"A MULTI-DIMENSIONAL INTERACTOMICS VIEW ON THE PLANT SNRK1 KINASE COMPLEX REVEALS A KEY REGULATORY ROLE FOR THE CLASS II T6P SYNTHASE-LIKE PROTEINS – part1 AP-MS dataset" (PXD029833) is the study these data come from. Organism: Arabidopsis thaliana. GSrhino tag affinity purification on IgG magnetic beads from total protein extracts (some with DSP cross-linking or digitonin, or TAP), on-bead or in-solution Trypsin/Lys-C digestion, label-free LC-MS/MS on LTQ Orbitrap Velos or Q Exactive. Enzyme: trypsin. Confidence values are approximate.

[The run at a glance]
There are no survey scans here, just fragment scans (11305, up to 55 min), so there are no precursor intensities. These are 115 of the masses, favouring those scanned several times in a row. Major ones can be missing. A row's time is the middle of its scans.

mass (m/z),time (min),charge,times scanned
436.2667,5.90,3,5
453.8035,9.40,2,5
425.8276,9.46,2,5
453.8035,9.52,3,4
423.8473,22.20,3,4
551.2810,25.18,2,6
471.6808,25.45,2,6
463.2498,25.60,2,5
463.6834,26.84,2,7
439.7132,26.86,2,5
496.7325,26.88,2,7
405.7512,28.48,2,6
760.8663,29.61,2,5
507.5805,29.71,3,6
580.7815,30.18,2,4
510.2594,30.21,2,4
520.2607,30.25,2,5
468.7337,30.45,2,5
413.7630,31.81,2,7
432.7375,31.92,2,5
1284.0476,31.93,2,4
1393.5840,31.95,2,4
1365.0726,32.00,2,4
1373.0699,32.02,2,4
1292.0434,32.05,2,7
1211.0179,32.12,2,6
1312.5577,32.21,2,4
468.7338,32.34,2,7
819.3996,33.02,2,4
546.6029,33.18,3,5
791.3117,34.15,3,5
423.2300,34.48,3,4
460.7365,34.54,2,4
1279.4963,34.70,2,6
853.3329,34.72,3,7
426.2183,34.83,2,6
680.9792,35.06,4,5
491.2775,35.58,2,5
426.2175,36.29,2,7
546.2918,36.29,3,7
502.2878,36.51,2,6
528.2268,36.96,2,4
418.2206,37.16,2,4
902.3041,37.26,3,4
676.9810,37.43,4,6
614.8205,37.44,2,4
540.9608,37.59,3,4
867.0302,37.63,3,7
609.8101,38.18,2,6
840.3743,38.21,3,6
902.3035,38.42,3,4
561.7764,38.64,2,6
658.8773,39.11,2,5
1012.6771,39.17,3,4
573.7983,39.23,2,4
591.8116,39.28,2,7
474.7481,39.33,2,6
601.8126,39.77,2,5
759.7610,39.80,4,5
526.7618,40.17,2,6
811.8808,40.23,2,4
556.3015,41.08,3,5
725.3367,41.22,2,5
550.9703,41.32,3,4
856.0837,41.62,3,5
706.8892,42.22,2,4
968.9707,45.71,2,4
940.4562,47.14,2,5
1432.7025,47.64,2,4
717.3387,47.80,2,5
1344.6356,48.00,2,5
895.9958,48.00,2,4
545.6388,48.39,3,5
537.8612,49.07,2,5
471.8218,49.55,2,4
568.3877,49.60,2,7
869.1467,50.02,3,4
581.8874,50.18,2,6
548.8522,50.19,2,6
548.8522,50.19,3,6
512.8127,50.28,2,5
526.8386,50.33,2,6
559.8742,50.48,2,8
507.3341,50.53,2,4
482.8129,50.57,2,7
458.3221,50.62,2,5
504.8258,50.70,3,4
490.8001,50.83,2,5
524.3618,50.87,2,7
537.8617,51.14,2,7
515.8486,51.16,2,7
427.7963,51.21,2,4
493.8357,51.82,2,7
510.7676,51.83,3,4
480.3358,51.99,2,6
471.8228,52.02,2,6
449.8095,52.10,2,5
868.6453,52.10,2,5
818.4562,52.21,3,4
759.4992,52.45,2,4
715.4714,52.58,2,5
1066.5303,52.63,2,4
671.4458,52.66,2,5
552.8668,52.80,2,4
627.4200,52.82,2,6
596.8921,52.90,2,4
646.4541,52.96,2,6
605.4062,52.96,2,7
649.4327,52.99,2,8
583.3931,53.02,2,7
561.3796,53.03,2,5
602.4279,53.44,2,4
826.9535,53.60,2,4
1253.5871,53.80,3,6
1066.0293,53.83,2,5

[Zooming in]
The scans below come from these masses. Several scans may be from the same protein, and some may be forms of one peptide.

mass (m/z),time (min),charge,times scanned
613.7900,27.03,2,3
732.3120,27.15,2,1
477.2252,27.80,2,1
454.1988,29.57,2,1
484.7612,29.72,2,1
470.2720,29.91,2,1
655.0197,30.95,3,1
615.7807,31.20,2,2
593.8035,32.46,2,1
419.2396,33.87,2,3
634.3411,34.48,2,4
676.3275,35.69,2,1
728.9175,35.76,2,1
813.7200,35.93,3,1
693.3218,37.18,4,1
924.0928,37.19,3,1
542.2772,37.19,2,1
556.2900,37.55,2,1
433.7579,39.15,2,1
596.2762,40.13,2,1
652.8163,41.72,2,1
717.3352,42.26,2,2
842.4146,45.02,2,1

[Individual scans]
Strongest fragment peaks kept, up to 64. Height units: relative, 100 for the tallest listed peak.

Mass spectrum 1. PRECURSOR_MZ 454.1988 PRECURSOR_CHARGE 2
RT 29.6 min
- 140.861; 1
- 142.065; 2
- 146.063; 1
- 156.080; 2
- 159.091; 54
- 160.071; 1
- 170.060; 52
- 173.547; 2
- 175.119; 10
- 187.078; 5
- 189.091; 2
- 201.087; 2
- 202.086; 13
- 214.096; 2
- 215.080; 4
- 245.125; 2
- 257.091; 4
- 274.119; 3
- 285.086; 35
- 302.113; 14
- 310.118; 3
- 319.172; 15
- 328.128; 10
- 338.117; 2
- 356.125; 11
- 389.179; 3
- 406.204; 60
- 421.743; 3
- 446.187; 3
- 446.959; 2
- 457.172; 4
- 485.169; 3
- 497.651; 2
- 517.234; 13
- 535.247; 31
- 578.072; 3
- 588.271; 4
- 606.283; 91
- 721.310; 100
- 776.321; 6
Ranking:
1. WDAESGSR, 0.99
Source protein: hypothetical protein (At5g62760, A0A654GDK5)
Peak labels: 159.09 (Imm-W) | 175.12 (y1) | 201.09 (internal AE) | 245.13 (y2-NH3) | 274.12 (a2) | 302.11 (b2) | 319.17 (y3) | 389.18 (y4-NH3) | 406.20 (y4) | 517.23 (y5-H2O) | 535.25 (y5) | 588.27 (y6-H2O) | 606.28 (y6) | 721.31 (y7)

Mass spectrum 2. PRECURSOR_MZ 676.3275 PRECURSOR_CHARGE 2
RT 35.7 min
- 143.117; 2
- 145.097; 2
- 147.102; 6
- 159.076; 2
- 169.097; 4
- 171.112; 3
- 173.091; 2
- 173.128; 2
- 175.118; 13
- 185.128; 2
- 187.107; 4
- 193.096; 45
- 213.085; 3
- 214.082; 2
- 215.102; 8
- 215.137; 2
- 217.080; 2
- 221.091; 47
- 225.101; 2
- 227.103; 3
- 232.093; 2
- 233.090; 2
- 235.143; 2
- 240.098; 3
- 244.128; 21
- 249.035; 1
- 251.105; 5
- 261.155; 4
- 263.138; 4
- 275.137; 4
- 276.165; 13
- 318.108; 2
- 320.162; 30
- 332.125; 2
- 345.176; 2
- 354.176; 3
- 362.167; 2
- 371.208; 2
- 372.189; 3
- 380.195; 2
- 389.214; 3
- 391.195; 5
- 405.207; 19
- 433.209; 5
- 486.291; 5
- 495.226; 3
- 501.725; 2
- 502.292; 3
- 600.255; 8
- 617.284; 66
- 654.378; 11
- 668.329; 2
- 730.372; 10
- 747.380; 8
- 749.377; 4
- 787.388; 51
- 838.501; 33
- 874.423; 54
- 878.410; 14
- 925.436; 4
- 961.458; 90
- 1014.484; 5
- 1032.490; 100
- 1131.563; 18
Ranking:
1. GYVASSGLPDETR, 0.99
Source protein: GTPase LSG1-1 (LSG1-1, Q9SHS8)
Peak labels: 143.12 (internal VA-CO) | 159.08 (internal AS) | 171.11 (internal VA) | 175.12 (y1) | 193.10 (a2) | 213.09 (internal PD) | 214.08 (internal SSG-H2O) | 221.09 (b2) | 232.09 (internal SSG) | 235.14 (internal YV-CO) | 263.14 (internal YV) | 276.17 (y2) | 320.16 (b3) | 345.18 (internal VASS) | 391.20 (b4) | 405.21 (y3) | 600.26 (y5-NH3) | 617.28 (y5) | 730.37 (y6) | 787.39 (y7) | 874.42 (y8) | 961.46 (y9) | 1014.48 (y10-H2O) | 1032.49 (y10) | 1131.56 (y11)

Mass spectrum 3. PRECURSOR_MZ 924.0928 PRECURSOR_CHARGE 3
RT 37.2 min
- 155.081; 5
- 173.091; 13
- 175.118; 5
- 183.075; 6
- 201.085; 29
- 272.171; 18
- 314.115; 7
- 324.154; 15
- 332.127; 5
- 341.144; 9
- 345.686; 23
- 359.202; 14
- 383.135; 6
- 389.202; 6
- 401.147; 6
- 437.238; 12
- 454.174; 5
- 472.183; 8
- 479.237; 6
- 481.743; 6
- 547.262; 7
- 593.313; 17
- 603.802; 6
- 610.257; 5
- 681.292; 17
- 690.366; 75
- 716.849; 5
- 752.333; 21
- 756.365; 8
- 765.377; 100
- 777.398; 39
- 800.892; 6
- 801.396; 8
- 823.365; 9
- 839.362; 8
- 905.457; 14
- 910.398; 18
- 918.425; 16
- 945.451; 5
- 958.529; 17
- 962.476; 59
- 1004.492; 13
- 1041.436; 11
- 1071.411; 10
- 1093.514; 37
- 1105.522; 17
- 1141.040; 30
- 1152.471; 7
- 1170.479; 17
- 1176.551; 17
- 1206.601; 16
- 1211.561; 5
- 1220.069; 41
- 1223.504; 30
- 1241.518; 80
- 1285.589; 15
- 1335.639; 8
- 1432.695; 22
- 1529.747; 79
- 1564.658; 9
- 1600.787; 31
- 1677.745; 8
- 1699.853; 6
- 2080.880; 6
Ranking:
1. EAMSAASDGNHVAPPELMGQSPPHSPR, 0.99
Source protein: SNF1-related protein kinase regulatory subunit beta-2 (KINB2, Q9SCY5)
Peak labels: 173.09 (a2) | 175.12 (y1) | 183.08 (b2-H2O) | 201.09 (b2) | 272.17 (y2) | 314.12 (b3-H2O) | 324.15 (internal PPE) | 332.13 (b3) | 345.69 (y6 2+) | 359.20 (y3) | 389.20 (y7 2+) | 401.15 (b4-H2O) | 437.24 (internal PPEL) | 472.18 (b5-H2O) | 479.24 (y4-NH3) | 481.74 (y9 2+) | 547.26 (y10 2+) | 593.31 (y5) | 603.80 (y11 2+) | 690.37 (y6) | 716.85 (y13 2+) | 756.37 (y14-H2O 2+) | 765.38 (y14 2+) | 777.40 (y7) | 800.89 (y15 2+) | 801.40 (y15 2+ iso1) | 905.46 (y8) | 945.45 (y9-NH3) | 962.48 (y9) | 1004.49 (y19 2+) | 1071.41 (b11) | 1093.51 (y10) | 1105.52 (y21 2+) | 1141.04 (y22 2+) | 1152.47 (b12-H2O) | 1170.48 (b12) | 1176.55 (y23 2+) | 1206.60 (y11) | 1211.56 (y24-NH3 2+) | 1220.07 (y24 2+) | 1223.50 (b13-H2O) | 1241.52 (b13) | 1285.59 (y25 2+) | 1335.64 (y12) | 1432.70 (y13) | 1529.75 (y14) | 1564.66 (b16) | 1600.79 (y15) | 1677.75 (b17) | 1699.85 (y16) | 2080.88 (b21)

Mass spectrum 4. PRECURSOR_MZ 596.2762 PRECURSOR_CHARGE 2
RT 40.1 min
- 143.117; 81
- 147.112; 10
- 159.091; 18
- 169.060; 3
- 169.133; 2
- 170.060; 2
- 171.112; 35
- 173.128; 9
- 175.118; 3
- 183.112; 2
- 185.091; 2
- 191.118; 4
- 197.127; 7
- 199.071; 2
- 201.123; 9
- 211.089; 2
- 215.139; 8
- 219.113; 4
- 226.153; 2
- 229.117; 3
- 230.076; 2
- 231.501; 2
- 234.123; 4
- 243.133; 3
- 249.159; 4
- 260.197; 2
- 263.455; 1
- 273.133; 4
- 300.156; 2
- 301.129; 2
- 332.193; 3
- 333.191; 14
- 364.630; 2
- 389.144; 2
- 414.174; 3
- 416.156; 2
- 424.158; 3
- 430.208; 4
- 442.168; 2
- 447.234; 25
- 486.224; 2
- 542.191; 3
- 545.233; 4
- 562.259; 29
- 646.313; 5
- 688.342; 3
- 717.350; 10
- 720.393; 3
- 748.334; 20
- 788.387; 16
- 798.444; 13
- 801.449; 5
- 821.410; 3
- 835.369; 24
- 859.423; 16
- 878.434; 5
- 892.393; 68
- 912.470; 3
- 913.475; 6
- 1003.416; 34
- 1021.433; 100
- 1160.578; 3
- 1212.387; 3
Ranking:
1. AVEGSWDNWK, 0.99
Source protein: SNF1-related protein kinase regulatory subunit beta-2 (KINB2, Q9SCY5)
Peak labels: 143.12 (a2) | 147.11 (y1) | 159.09 (Imm-W) | 171.11 (b2) | 201.12 (internal VE-CO) | 229.12 (internal VE) | 230.08 (internal DN) | 273.13 (internal NW-CO) | 300.16 (b3) | 301.13 (internal NW) | 333.19 (y2) | 389.14 (internal SWD) | 416.16 (internal WDN) | 430.21 (y3-NH3) | 447.23 (y3) | 545.23 (y4-NH3) | 562.26 (y4) | 748.33 (y5) | 835.37 (y6) | 892.39 (y7) | 1003.42 (y8-H2O) | 1021.43 (y8)

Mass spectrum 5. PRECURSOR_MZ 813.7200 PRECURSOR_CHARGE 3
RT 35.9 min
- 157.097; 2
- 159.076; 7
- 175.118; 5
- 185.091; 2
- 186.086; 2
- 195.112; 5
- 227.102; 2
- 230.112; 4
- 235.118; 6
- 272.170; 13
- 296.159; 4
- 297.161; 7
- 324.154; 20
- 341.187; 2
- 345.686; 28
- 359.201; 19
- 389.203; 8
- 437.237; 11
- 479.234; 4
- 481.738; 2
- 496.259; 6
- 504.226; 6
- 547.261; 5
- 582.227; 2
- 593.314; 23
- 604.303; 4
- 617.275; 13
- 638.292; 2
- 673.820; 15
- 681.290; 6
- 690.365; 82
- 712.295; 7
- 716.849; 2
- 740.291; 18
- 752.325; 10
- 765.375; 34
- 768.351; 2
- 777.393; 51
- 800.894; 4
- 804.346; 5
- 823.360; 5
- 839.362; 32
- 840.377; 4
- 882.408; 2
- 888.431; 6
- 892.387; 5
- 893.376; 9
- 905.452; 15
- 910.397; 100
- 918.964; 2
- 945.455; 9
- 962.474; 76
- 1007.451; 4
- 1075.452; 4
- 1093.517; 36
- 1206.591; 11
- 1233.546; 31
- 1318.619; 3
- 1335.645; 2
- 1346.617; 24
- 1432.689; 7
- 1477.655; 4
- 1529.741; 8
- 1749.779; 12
Against scan 3, the neutral mass is about 331.12 Da lighter. Recurring here: that scan's y10 2+, y11, y12, y13, y13 2+, y14, y14 2+ and y15 2+. Shifted by that mass: scan 3's b11 to 740.29 (b8 here), b12 to 839.36 (b9 here), b13 to 910.40 (b10 here), b16 to 1233.55 (b13 here), b17 to 1346.62 (b14 here).
Ranking:
1. SAASDGNHVAPPELMGQSPPHSPR, 0.99
Source protein: SNF1-related protein kinase regulatory subunit beta-2 (KINB2, Q9SCY5)
Peak labels: 157.10 (internal SP-CO) | 159.08 (b2) | 175.12 (y1) | 185.09 (internal SP) | 186.09 (internal GQ) | 195.11 (internal PP) | 227.10 (internal PE) | 230.11 (b3) | 235.12 (internal PH) | 272.17 (y2) | 297.16 (y5 2+) | 324.15 (internal PPE) | 341.19 (y3-H2O) | 345.69 (y6 2+) | 359.20 (y3) | 389.20 (y7 2+) | 437.24 (internal PPEL) | 479.23 (y4-NH3) | 481.74 (y9 2+) | 496.26 (y4) | 504.23 (b11 2+) | 547.26 (y10 2+) | 593.31 (y5) | 617.28 (b13 2+) | 673.82 (b14 2+) | 690.37 (y6) | 712.30 (a8) | 716.85 (y13 2+) | 740.29 (b8) | 765.38 (y14 2+) | 777.39 (y7) | 800.89 (y15 2+) | 823.36 (b17-NH3 2+) | 839.36 (b9) | 888.43 (y8-NH3) | 892.39 (b10-H2O) | 893.38 (b10-NH3) | 905.45 (y8) | 910.40 (b10) | 918.96 (y17 2+) | 945.46 (y9-NH3) | 962.47 (y9) | 1007.45 (b11) | 1093.52 (y10) | 1206.59 (y11) | 1233.55 (b13) | 1318.62 (y12-NH3) | 1335.65 (y12) | 1346.62 (b14) | 1432.69 (y13) | 1477.66 (b15) | 1529.74 (y14) | 1749.78 (b18)

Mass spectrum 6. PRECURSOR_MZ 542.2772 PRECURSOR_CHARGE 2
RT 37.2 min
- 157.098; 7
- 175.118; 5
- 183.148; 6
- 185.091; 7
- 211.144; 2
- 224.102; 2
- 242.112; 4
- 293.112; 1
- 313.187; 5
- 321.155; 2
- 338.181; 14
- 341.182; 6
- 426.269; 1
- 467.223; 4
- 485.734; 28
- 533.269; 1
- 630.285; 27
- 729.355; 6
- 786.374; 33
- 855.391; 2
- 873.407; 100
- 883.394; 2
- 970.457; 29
Ranking:
1. LPSGVYEYR, 0.99
Source protein: SNF1-related protein kinase regulatory subunit beta-2 (KINB2, Q9SCY5)
Peak labels: 157.10 (internal GV) | 175.12 (y1) | 183.15 (a2) | 185.09 (internal PS) | 211.14 (b2) | 224.10 (internal PSG-H2O) | 242.11 (internal PSG) | 293.11 (internal YE) | 321.16 (y2-NH3) | 338.18 (y2) | 341.18 (internal PSGV) | 467.22 (y3) | 485.73 (y8 2+) | 533.27 (prec-H2O 2+) | 630.29 (y4) | 729.36 (y5) | 786.37 (y6) | 855.39 (y7-H2O) | 873.41 (y7) | 970.46 (y8)

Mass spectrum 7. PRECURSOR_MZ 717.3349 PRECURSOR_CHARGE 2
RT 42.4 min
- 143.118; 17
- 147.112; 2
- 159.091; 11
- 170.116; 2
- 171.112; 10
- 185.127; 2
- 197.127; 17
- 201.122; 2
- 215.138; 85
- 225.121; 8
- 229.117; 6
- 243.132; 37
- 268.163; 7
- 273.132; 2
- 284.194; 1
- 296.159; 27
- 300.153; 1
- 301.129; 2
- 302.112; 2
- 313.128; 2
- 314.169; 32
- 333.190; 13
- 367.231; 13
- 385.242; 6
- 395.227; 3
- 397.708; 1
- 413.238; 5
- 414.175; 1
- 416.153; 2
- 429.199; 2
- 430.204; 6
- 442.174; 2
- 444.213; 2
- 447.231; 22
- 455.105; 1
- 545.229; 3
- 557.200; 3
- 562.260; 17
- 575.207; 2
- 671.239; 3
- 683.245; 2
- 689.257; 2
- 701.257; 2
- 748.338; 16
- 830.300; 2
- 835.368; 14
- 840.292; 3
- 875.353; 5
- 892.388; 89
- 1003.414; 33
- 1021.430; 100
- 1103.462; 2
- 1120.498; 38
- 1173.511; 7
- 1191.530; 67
Relative to scan 4, the neutral mass is about 242.12 Da heavier. The peaks in common include scan 4's y1, y2, y3, y4, y5, y6, y7 and y8. Moved by the same mass: that scan's b2 to 413.24 (b4 here).
Ranking:
1. EIAVEGSWDNWK, 0.99
Source protein: SNF1-related protein kinase regulatory subunit beta-2 (KINB2, Q9SCY5)
Peak labels: 143.12 (internal AV-CO) | 147.11 (y1) | 159.09 (Imm-W) | 171.11 (internal AV) | 185.13 (internal IA) | 201.12 (internal VE-CO) | 215.14 (a2) | 225.12 (b2-H2O) | 229.12 (internal VE) | 243.13 (b2) | 273.13 (internal NW-CO) | 284.19 (internal IAV) | 296.16 (b3-H2O) | 300.15 (internal AVE) | 301.13 (internal NW) | 302.11 (internal WD) | 314.17 (b3) | 333.19 (y2) | 385.24 (a4) | 395.23 (b4-H2O) | 413.24 (b4) | 416.15 (internal WDN) | 430.20 (y3-NH3) | 447.23 (y3) | 545.23 (y4-NH3) | 562.26 (y4) | 748.34 (y5) | 835.37 (y6) | 892.39 (y7) | 1003.41 (y8-H2O) | 1021.43 (y8) | 1103.46 (y9-NH3) | 1120.50 (y9) | 1191.53 (y10)

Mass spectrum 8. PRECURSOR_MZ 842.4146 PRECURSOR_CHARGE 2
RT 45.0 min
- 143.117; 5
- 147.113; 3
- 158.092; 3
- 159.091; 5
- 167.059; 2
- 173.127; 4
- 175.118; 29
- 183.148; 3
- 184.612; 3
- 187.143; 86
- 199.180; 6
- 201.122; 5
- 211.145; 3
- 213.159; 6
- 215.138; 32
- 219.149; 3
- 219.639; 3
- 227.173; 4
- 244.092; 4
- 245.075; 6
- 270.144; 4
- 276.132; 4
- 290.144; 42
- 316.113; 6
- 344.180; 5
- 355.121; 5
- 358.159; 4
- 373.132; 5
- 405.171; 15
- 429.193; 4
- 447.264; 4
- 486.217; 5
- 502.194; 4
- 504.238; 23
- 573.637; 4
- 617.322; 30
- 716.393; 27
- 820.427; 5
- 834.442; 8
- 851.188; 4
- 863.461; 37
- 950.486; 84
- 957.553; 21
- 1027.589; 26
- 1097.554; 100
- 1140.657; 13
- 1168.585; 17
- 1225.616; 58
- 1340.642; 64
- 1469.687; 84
Ranking:
1. TLEDGAFSFVIVDDR, 0.99
Source protein: hypothetical protein (At5g62760, A0A654GDK5)
Peak labels: 158.09 (y1-NH3) | 175.12 (y1) | 187.14 (a2) | 213.16 (internal VI) | 215.14 (b2) | 244.09 (internal DGA) | 245.08 (internal ED) | 276.13 (internal GAF) | 290.14 (y2) | 344.18 (b3) | 358.16 (internal LED) | 373.13 (internal EDGA) | 405.17 (y3) | 504.24 (y4) | 617.32 (y5) | 716.39 (y6) | 863.46 (y7) | 950.49 (y8) | 1097.55 (y9) | 1168.59 (y10) | 1225.62 (y11) | 1340.64 (y12) | 1469.69 (y13)

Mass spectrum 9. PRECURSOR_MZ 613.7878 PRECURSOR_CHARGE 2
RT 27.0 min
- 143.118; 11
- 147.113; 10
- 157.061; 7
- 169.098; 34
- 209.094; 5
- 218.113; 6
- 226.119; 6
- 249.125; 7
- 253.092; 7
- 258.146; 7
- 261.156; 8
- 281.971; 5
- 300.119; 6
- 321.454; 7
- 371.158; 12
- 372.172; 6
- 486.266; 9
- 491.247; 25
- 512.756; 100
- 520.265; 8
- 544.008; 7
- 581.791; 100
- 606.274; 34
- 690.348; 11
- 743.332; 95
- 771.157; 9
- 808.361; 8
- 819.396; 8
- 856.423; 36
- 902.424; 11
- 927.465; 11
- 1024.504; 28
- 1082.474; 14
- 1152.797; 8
Ranking:
1. SDPAIHDSQEK, 0.99
Source protein: Protein TIME FOR COFFEE (TIC, Q94KE2)
Peak labels: 147.11 (y1) | 169.10 (internal PA) | 253.09 (internal HD) | 258.15 (y2-H2O) | 300.12 (b3) | 371.16 (b4) | 372.17 (y6 2+) | 491.25 (y4) | 512.76 (y9 2+) | 606.27 (y5) | 743.33 (y6) | 856.42 (y7) | 927.47 (y8) | 1024.50 (y9)

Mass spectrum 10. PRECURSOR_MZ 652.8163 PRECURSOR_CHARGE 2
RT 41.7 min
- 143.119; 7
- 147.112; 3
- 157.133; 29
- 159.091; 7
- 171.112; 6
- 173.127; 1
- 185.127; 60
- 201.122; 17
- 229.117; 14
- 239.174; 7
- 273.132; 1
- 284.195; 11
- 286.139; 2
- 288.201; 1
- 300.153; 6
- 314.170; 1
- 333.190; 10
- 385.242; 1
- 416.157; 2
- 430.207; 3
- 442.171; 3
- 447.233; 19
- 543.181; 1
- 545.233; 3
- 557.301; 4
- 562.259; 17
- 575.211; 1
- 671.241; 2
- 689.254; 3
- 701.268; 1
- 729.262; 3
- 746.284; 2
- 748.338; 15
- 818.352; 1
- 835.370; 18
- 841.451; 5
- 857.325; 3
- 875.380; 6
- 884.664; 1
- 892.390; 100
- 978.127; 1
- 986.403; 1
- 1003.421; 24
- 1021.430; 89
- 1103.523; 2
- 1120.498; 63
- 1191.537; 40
Against scan 4, this peptide measures about 113.08 Da heavier. Recurring here: scan 4's y1, y2, y3, y4, y5, y6, y7 and y8. Shifted by that mass: that scan's b2 to 284.20 (b3 here).
Ranking:
1. IAVEGSWDNWK, 0.99
Source protein: SNF1-related protein kinase regulatory subunit beta-2 (KINB2, Q9SCY5)
Peak labels: 143.12 (internal AV-CO) | 147.11 (y1) | 157.13 (a2) | 159.09 (Imm-W) | 171.11 (internal AV) | 185.13 (b2) | 201.12 (internal VE-CO) | 229.12 (internal VE) | 284.20 (b3) | 286.14 (internal VEG) | 300.15 (internal AVE) | 333.19 (y2) | 416.16 (internal WDN) | 430.21 (y3-NH3) | 447.23 (y3) | 545.23 (y4-NH3) | 562.26 (y4) | 748.34 (y5) | 835.37 (y6) | 892.39 (y7) | 1003.42 (y8-H2O) | 1021.43 (y8) | 1120.50 (y9) | 1191.54 (y10)

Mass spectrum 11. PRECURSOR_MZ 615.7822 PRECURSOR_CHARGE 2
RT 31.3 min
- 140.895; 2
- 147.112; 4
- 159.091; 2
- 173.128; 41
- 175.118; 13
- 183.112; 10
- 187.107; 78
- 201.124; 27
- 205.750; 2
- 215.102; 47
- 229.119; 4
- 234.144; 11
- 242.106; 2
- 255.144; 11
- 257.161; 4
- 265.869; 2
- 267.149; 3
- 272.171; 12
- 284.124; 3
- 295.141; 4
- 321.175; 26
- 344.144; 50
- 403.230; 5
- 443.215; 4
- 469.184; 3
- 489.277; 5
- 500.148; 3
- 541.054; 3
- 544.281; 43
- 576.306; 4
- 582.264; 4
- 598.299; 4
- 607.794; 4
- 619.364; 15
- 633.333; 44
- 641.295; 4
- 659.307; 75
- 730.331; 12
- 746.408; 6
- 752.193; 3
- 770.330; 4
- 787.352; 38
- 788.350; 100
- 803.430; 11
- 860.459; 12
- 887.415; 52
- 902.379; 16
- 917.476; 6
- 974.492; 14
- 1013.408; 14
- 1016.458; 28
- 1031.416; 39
Ranking:
1. DVEVEN(deam)GGSAPR, 0.99
Source protein: hypothetical protein (At5g62760, A0A654GDK5)
Peak labels: 175.12 (y1) | 187.11 (a2) | 201.12 (internal VE-CO) | 215.10 (b2) | 229.12 (internal VE) | 255.14 (y2-NH3) | 272.17 (y2) | 344.14 (b3) | 443.22 (b4) | 544.28 (y6) | 641.30 (y7-H2O) | 659.31 (y7) | 788.35 (y8) | 887.42 (y9) | 1016.46 (y10)

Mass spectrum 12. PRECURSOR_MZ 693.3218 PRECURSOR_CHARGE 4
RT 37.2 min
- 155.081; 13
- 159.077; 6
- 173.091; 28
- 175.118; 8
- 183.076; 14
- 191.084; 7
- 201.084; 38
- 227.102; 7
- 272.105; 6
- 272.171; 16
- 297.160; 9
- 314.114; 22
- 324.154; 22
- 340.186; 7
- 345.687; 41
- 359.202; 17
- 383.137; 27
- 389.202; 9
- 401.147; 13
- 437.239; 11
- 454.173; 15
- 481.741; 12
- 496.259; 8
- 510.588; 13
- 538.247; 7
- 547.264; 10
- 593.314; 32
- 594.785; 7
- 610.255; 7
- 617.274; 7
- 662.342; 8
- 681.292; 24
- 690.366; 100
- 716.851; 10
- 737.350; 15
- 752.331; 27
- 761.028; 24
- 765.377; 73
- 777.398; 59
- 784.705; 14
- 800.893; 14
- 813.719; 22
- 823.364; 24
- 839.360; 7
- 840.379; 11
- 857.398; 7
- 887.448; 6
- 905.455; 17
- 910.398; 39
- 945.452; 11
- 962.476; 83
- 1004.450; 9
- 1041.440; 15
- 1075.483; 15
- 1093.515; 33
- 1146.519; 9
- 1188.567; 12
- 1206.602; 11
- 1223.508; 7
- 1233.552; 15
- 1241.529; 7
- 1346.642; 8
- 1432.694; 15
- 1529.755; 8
The same neutral mass as scan 3, in a different charge state and at about the same time. Shared peaks include scan 3's y10, y10 2+, y11, y13, y13 2+, y14, y14 2+ and y15 2+.
Ranking:
1. EAMSAASDGNHVAPPELMGQSPPHSPR, 0.99
Source protein: SNF1-related protein kinase regulatory subunit beta-2 (KINB2, Q9SCY5)
Peak labels: 159.08 (internal SA) | 173.09 (a2) | 175.12 (y1) | 183.08 (b2-H2O) | 201.08 (b2) | 227.10 (internal PE) | 272.17 (y2) | 297.16 (y5 2+) | 314.11 (b3-H2O) | 324.15 (internal PPE) | 340.19 (internal PEL) | 345.69 (y6 2+) | 359.20 (y3) | 389.20 (y7 2+) | 401.15 (b4-H2O) | 437.24 (internal PPEL) | 481.74 (y9 2+) | 496.26 (y4) | 510.59 (y14 3+) | 547.26 (y10 2+) | 593.31 (y5) | 690.37 (y6) | 716.85 (y13 2+) | 737.35 (y21 3+) | 761.03 (y22 3+) | 765.38 (y14 2+) | 777.40 (y7) | 784.71 (y23 3+) | 800.89 (y15 2+) | 813.72 (y24 3+) | 857.40 (y25 3+) | 887.45 (y8-H2O) | 905.46 (y8) | 945.45 (y9-NH3) | 962.48 (y9) | 1093.52 (y10) | 1206.60 (y11) | 1223.51 (b13-H2O) | 1432.69 (y13) | 1529.76 (y14)

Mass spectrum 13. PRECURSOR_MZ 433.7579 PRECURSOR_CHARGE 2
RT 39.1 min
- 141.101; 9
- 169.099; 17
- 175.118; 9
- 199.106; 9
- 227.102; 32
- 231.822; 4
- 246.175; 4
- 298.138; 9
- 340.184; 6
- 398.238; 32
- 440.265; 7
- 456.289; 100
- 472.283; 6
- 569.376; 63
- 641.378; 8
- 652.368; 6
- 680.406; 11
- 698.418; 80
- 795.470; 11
Ranking:
1. APELPLAR, 0.99
Source protein: SNF1-related protein kinase regulatory subunit beta-2 (KINB2, Q9SCY5)
Peak labels: 141.10 (a2) | 169.10 (b2) | 175.12 (y1) | 199.11 (internal PE-CO) | 227.10 (internal PE) | 298.14 (b3) | 340.18 (internal PEL) | 398.24 (y7 2+) | 456.29 (y4) | 569.38 (y5) | 680.41 (y6-H2O) | 698.42 (y6) | 795.47 (y7)

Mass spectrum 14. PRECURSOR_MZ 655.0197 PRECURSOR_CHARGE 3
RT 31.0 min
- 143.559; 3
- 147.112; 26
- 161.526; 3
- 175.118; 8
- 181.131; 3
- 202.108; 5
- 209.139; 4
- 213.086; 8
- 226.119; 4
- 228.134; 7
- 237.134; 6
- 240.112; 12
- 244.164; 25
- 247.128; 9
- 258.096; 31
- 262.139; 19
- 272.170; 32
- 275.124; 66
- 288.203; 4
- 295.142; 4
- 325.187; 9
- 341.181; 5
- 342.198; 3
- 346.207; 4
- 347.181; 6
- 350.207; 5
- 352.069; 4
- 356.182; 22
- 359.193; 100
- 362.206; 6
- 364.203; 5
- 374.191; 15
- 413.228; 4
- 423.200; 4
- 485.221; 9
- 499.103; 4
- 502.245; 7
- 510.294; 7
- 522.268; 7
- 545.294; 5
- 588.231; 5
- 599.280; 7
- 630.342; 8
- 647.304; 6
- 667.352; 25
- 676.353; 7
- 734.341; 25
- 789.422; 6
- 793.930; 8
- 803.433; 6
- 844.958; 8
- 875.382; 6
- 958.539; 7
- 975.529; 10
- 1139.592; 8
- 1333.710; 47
Ranking:
1. HHVQKPPPQQQLSVPDK, 0.99
Source protein: Protein TIME FOR COFFEE (TIC, Q94KE2)
Peak labels: 147.11 (y1) | 209.14 (internal HV-CO) | 213.09 (internal PD) | 226.12 (internal PQ) | 228.13 (internal VQ) | 237.13 (internal HV) | 247.13 (a2) | 262.14 (y2) | 275.12 (b2) | 341.18 (y3-H2O) | 356.18 (b3-H2O) | 359.19 (y3) | 364.20 (b6 2+) | 374.19 (b3) | 485.22 (b4-NH3) | 502.25 (b4) | 545.29 (y5) | 630.34 (b5) | 667.35 (y12 2+) | 793.93 (b14-H2O 2+) | 844.96 (y15 2+) | 1139.59 (y10) | 1333.71 (y12)

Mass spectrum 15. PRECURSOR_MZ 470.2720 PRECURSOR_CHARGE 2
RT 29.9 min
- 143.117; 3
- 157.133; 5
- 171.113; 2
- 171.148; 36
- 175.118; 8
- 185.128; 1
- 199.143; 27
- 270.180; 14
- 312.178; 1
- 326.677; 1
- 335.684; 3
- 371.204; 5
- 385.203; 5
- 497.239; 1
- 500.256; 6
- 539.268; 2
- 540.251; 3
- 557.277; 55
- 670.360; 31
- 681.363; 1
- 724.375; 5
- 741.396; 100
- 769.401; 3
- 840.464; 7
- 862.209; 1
Ranking:
1. VVALGSTHR, 0.99
Source protein: SNF1-related protein kinase regulatory subunit beta-2 (KINB2, Q9SCY5)
Peak labels: 143.12 (internal VA-CO) | 157.13 (internal AL-CO) | 171.11 (internal VA) | 171.15 (a2) | 175.12 (y1) | 185.13 (internal AL) | 199.14 (b2) | 270.18 (b3) | 312.18 (y2) | 326.68 (y6-H2O 2+) | 335.68 (y6 2+) | 371.20 (y7 2+) | 500.26 (y4) | 539.27 (y5-H2O) | 540.25 (y5-NH3) | 557.28 (y5) | 670.36 (y6) | 724.38 (y7-NH3) | 741.40 (y7) | 840.46 (y8)

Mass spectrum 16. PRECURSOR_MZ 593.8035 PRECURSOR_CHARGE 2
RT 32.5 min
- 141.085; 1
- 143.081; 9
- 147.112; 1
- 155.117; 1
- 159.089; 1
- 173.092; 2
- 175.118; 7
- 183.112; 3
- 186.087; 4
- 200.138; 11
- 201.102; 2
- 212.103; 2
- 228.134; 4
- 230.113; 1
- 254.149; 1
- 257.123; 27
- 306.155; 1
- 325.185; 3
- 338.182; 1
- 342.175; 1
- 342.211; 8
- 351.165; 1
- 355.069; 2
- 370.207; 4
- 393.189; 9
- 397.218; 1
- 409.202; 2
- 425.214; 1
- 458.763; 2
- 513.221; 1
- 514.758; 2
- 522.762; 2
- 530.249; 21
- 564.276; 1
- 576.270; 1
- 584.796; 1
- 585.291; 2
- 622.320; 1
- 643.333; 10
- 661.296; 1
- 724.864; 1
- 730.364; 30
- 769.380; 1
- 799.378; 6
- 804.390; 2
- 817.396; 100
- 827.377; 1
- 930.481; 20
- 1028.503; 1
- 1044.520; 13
Ranking:
1. AANISSIHSMR, 0.99
Source protein: Uncharacterized protein T12C14_230 (T12C14_230, Q9LZN7)
Peak labels: 143.08 (b2) | 175.12 (y1) | 186.09 (internal AN) | 200.14 (internal NI-CO) | 228.13 (internal NI) | 257.12 (b3) | 306.16 (y2) | 338.18 (internal SIH) | 342.21 (a4) | 370.21 (b4) | 393.19 (y3) | 409.20 (y7 2+) | 425.21 (internal SSIH) | 513.22 (y4-NH3) | 522.76 (y9 2+) | 530.25 (y4) | 584.80 (prec-H2O 2+) | 585.29 (prec-NH3 2+) | 643.33 (y5) | 730.36 (y6) | 799.38 (y7-H2O) | 817.40 (y7) | 930.48 (y8) | 1044.52 (y9)

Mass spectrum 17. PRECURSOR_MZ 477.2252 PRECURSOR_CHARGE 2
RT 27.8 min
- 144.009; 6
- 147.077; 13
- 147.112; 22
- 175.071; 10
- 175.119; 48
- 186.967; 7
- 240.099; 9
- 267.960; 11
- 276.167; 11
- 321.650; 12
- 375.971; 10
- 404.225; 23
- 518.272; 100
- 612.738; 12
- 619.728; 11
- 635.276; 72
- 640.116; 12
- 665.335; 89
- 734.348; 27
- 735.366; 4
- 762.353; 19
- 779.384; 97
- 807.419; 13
Ranking:
1. SSNFNTQR, 0.99
Source protein: GDP-mannose 4,6 dehydratase 2 (MUR1, P93031) (or a close relative)
Peak labels: 147.08 (a2) | 175.07 (b2) | 175.12 (y1) | 404.23 (y3) | 518.27 (y4) | 665.34 (y5) | 762.35 (y6-NH3) | 779.38 (y6)

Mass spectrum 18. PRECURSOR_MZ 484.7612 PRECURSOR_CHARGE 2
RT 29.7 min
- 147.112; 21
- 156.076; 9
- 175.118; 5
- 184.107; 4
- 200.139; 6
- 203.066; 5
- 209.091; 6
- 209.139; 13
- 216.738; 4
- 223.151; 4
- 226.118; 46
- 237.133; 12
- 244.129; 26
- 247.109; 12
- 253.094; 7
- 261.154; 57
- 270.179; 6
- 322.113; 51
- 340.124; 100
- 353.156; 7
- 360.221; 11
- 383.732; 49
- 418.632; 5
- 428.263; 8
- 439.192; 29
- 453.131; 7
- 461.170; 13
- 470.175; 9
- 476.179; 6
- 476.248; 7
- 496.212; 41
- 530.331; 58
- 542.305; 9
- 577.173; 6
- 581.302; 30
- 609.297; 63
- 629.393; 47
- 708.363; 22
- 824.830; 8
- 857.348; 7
Ranking:
1. SDHVGLVNK, 0.99
Source protein: Protein TIME FOR COFFEE (TIC, Q94KE2)
Peak labels: 147.11 (y1) | 203.07 (b2) | 209.14 (internal HV-CO) | 237.13 (internal HV) | 244.13 (y2-NH3) | 253.09 (internal DH) | 261.15 (y2) | 270.18 (internal VGL) | 322.11 (b3-H2O) | 340.12 (b3) | 360.22 (y3) | 383.73 (y7 2+) | 439.19 (b4) | 476.25 (prec-NH3 2+) | 496.21 (b5) | 530.33 (y5) | 581.30 (a6) | 609.30 (b6) | 629.39 (y6) | 708.36 (b7)

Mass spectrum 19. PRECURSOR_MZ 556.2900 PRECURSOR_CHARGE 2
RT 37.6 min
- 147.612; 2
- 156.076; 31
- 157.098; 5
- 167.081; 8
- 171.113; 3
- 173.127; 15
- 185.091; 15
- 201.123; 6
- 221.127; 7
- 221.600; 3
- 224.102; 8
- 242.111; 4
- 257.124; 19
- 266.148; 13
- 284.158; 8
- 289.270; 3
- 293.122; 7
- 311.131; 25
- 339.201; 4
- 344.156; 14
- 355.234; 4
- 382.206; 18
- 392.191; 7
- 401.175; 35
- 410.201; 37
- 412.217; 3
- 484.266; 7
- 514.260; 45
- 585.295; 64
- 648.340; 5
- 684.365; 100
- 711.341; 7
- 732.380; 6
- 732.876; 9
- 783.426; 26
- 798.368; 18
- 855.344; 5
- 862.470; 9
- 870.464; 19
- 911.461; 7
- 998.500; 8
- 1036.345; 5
Ranking:
1. SGPSVVALGSTH, 0.99
Source protein: SNF1-related protein kinase regulatory subunit beta-2 (KINB2, Q9SCY5)
Peak labels: 156.08 (y1) | 157.10 (internal PS-CO) | 167.08 (internal PS-H2O) | 171.11 (internal VA) | 185.09 (internal PS) | 224.10 (b3-H2O) | 242.11 (b3) | 257.12 (y2) | 266.15 (internal PSV-H2O) | 284.16 (internal PSV) | 311.13 (b4-H2O) | 344.16 (y3) | 401.18 (y4) | 410.20 (b5-H2O) | 484.27 (y10 2+) | 514.26 (y5) | 585.30 (y6) | 684.37 (y7) | 783.43 (y8) | 870.46 (y9)

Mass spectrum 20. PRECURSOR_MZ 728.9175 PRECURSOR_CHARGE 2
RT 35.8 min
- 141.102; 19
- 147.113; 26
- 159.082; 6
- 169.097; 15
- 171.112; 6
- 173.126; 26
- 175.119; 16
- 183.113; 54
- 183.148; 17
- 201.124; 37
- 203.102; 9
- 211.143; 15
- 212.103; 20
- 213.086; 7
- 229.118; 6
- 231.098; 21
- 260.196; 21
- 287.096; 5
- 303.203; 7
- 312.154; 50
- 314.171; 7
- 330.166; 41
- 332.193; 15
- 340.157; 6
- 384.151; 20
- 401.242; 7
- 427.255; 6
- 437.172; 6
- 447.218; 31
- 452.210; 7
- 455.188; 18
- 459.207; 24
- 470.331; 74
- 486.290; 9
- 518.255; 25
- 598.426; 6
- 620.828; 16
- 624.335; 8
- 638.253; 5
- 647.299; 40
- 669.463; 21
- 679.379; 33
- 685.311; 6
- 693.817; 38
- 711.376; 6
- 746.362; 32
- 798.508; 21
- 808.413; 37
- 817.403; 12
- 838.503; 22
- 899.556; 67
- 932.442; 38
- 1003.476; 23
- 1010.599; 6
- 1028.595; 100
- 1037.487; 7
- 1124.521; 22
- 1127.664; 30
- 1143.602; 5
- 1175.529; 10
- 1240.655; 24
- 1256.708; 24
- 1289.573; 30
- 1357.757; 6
Ranking:
1. VTEVETEAKPLLK, 0.99
Source protein: Protein TIME FOR COFFEE (TIC, Q94KE2)
Peak labels: 147.11 (y1) | 173.13 (a2) | 183.11 (b2-H2O) | 183.15 (internal PL-CO) | 201.12 (b2) | 203.10 (internal TE-CO) | 211.14 (internal PL) | 213.09 (internal TE-H2O) | 229.12 (internal EV) | 231.10 (internal TE) | 260.20 (y2) | 312.15 (b3-H2O) | 330.17 (b3) | 459.21 (internal TEVE) | 470.33 (y4) | 598.43 (y5) | 669.46 (y6) | 679.38 (y12 2+) | 798.51 (y7) | 899.56 (y8) | 1028.60 (y9) | 1127.66 (y10) | 1256.71 (y11) | 1357.76 (y12)

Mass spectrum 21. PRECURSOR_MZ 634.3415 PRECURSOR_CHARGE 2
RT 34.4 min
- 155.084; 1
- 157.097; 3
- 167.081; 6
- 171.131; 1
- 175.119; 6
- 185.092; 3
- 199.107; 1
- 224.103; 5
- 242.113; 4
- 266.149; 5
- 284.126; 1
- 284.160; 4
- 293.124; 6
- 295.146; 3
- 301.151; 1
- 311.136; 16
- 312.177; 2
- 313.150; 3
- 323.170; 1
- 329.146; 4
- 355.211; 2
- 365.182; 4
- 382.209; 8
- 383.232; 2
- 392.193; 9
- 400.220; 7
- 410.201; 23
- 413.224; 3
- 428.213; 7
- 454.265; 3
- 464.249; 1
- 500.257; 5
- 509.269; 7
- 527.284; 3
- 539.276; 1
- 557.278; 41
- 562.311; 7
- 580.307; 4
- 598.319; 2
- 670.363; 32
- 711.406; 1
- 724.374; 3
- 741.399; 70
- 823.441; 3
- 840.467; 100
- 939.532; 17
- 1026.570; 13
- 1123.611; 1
Compared with scan 19, the neutral mass is about 156.10 Da heavier. Shared peaks include scan 19's b3. Shifted by that mass: scan 19's y1 to 312.18 (y2 here), y2 to 413.22 (y3 here), y3 to 500.26 (y4 here), y4 to 557.28 (y5 here), y5 to 670.36 (y6 here).
Ranking:
1. SGPSVVALGSTHR, 0.99
Source protein: SNF1-related protein kinase regulatory subunit beta-2 (KINB2, Q9SCY5)
Peak labels: 157.10 (internal PS-CO) | 167.08 (internal PS-H2O) | 175.12 (y1) | 185.09 (internal PS) | 224.10 (b3-H2O) | 242.11 (b3) | 266.15 (internal PSV-H2O) | 284.16 (internal PSV) | 295.15 (y2-NH3) | 301.15 (a4) | 311.14 (b4-H2O) | 312.18 (y2) | 329.15 (b4) | 400.22 (a5) | 410.20 (b5-H2O) | 413.22 (y3) | 428.21 (b5) | 454.27 (internal PSVVA) | 500.26 (y4) | 509.27 (b6-H2O) | 527.28 (b6) | 557.28 (y5) | 562.31 (y11 2+) | 580.31 (b7-H2O) | 598.32 (b7) | 670.36 (y6) | 711.41 (b8) | 724.37 (y7-NH3) | 741.40 (y7) | 823.44 (y8-NH3) | 840.47 (y8) | 939.53 (y9) | 1026.57 (y10) | 1123.61 (y11)

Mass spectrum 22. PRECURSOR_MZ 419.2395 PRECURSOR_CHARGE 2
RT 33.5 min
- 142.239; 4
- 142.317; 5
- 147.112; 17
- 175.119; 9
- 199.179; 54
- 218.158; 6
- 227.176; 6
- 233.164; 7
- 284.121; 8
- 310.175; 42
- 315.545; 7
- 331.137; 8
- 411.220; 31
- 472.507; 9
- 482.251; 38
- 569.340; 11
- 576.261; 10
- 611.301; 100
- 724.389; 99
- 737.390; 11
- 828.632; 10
Ranking:
1. ILEATYK, 0.99
Source protein: hypothetical protein (At5g62760, A0A654GDK5)
Peak labels: 147.11 (y1) | 199.18 (a2) | 227.18 (b2) | 310.18 (y2) | 411.22 (y3) | 611.30 (y5) | 724.39 (y6)

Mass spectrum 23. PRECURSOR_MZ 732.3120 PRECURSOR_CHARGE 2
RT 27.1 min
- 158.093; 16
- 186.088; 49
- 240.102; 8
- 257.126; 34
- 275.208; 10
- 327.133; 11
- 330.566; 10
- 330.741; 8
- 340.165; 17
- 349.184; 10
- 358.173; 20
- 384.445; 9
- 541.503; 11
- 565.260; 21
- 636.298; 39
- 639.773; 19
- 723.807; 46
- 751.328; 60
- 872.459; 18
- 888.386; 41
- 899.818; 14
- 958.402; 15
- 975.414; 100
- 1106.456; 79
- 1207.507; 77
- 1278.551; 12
Ranking:
1. NAATMSHDASESSR, 0.99
Source protein: Uncharacterized protein T1G12.19 (T1G12.19, Q9CA03)
Peak labels: 158.09 (a2) | 186.09 (b2) | 240.10 (b3-NH3) | 257.13 (b3) | 340.17 (b4-H2O) | 349.18 (y3) | 358.17 (b4) | 565.26 (y5) | 636.30 (y6) | 639.77 (y12 2+) | 723.81 (prec-NH3 2+) | 751.33 (y7) | 888.39 (y8) | 975.41 (y9) | 1106.46 (y10) | 1207.51 (y11) | 1278.55 (y12)

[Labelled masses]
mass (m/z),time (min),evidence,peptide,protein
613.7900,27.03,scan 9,SDPAIHDSQEK,TIC
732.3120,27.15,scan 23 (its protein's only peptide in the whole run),NAATMSHDASESSR,T1G12.19 (rests on one peptide)
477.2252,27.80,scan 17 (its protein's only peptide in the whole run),SSNFNTQR,MUR1 (or a close relative) (rests on one peptide)
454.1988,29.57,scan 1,WDAESGSR,hypothetical protein (A0A654GDK5)
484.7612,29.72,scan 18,SDHVGLVNK,TIC
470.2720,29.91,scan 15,VVALGSTHR,KINB2
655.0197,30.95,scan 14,HHVQKPPPQQQLSVPDK,TIC
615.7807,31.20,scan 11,DVEVEN(deam)GGSAPR,hypothetical protein (A0A654GDK5)
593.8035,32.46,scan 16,AANISSIHSMR,Uncharacterized protein T12C14_230 (Q9LZN7)
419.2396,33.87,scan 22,ILEATYK,hypothetical protein (A0A654GDK5)
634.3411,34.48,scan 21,SGPSVVALGSTHR,KINB2
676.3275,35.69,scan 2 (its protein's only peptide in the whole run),GYVASSGLPDETR,LSG1-1 (rests on one peptide)
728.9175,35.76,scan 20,VTEVETEAKPLLK,TIC
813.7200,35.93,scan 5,SAASDGNHVAPPELMGQSPPHSPR,KINB2
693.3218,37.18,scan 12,EAMSAASDGNHVAPPELMGQSPPHSPR,KINB2
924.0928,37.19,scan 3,EAMSAASDGNHVAPPELMGQSPPHSPR,KINB2
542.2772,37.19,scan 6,LPSGVYEYR,KINB2
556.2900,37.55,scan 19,SGPSVVALGSTH,KINB2
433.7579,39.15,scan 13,APELPLAR,KINB2
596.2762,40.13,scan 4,AVEGSWDNWK,KINB2
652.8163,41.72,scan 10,IAVEGSWDNWK,KINB2
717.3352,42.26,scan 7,EIAVEGSWDNWK,KINB2
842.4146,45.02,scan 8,TLEDGAFSFVIVDDR,hypothetical protein (A0A654GDK5)

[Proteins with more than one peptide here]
- Scans 1, 8, 11 and 22: 4 peptides of hypothetical protein (At5g62760, A0A654GDK5). These scans cover residues 298-309, 369-383, 406-412 and 503-510 of its 644 residues.
- Scans 3, 4, 5, 6, 7, 10, 12, 13, 15, 19 and 21: 10 peptides of SNF1-related protein kinase regulatory subunit beta-2 (KINB2, Q9SCY5). These scans cover residues 29-55, 114-125, 143-151, 161-168 and 261-273 of its 289 residues.
- Scans 9, 14, 18 and 20: 4 peptides of Protein TIME FOR COFFEE (TIC, Q94KE2). These scans cover residues 520-532, 536-546 and 573-598 of its 1550 residues.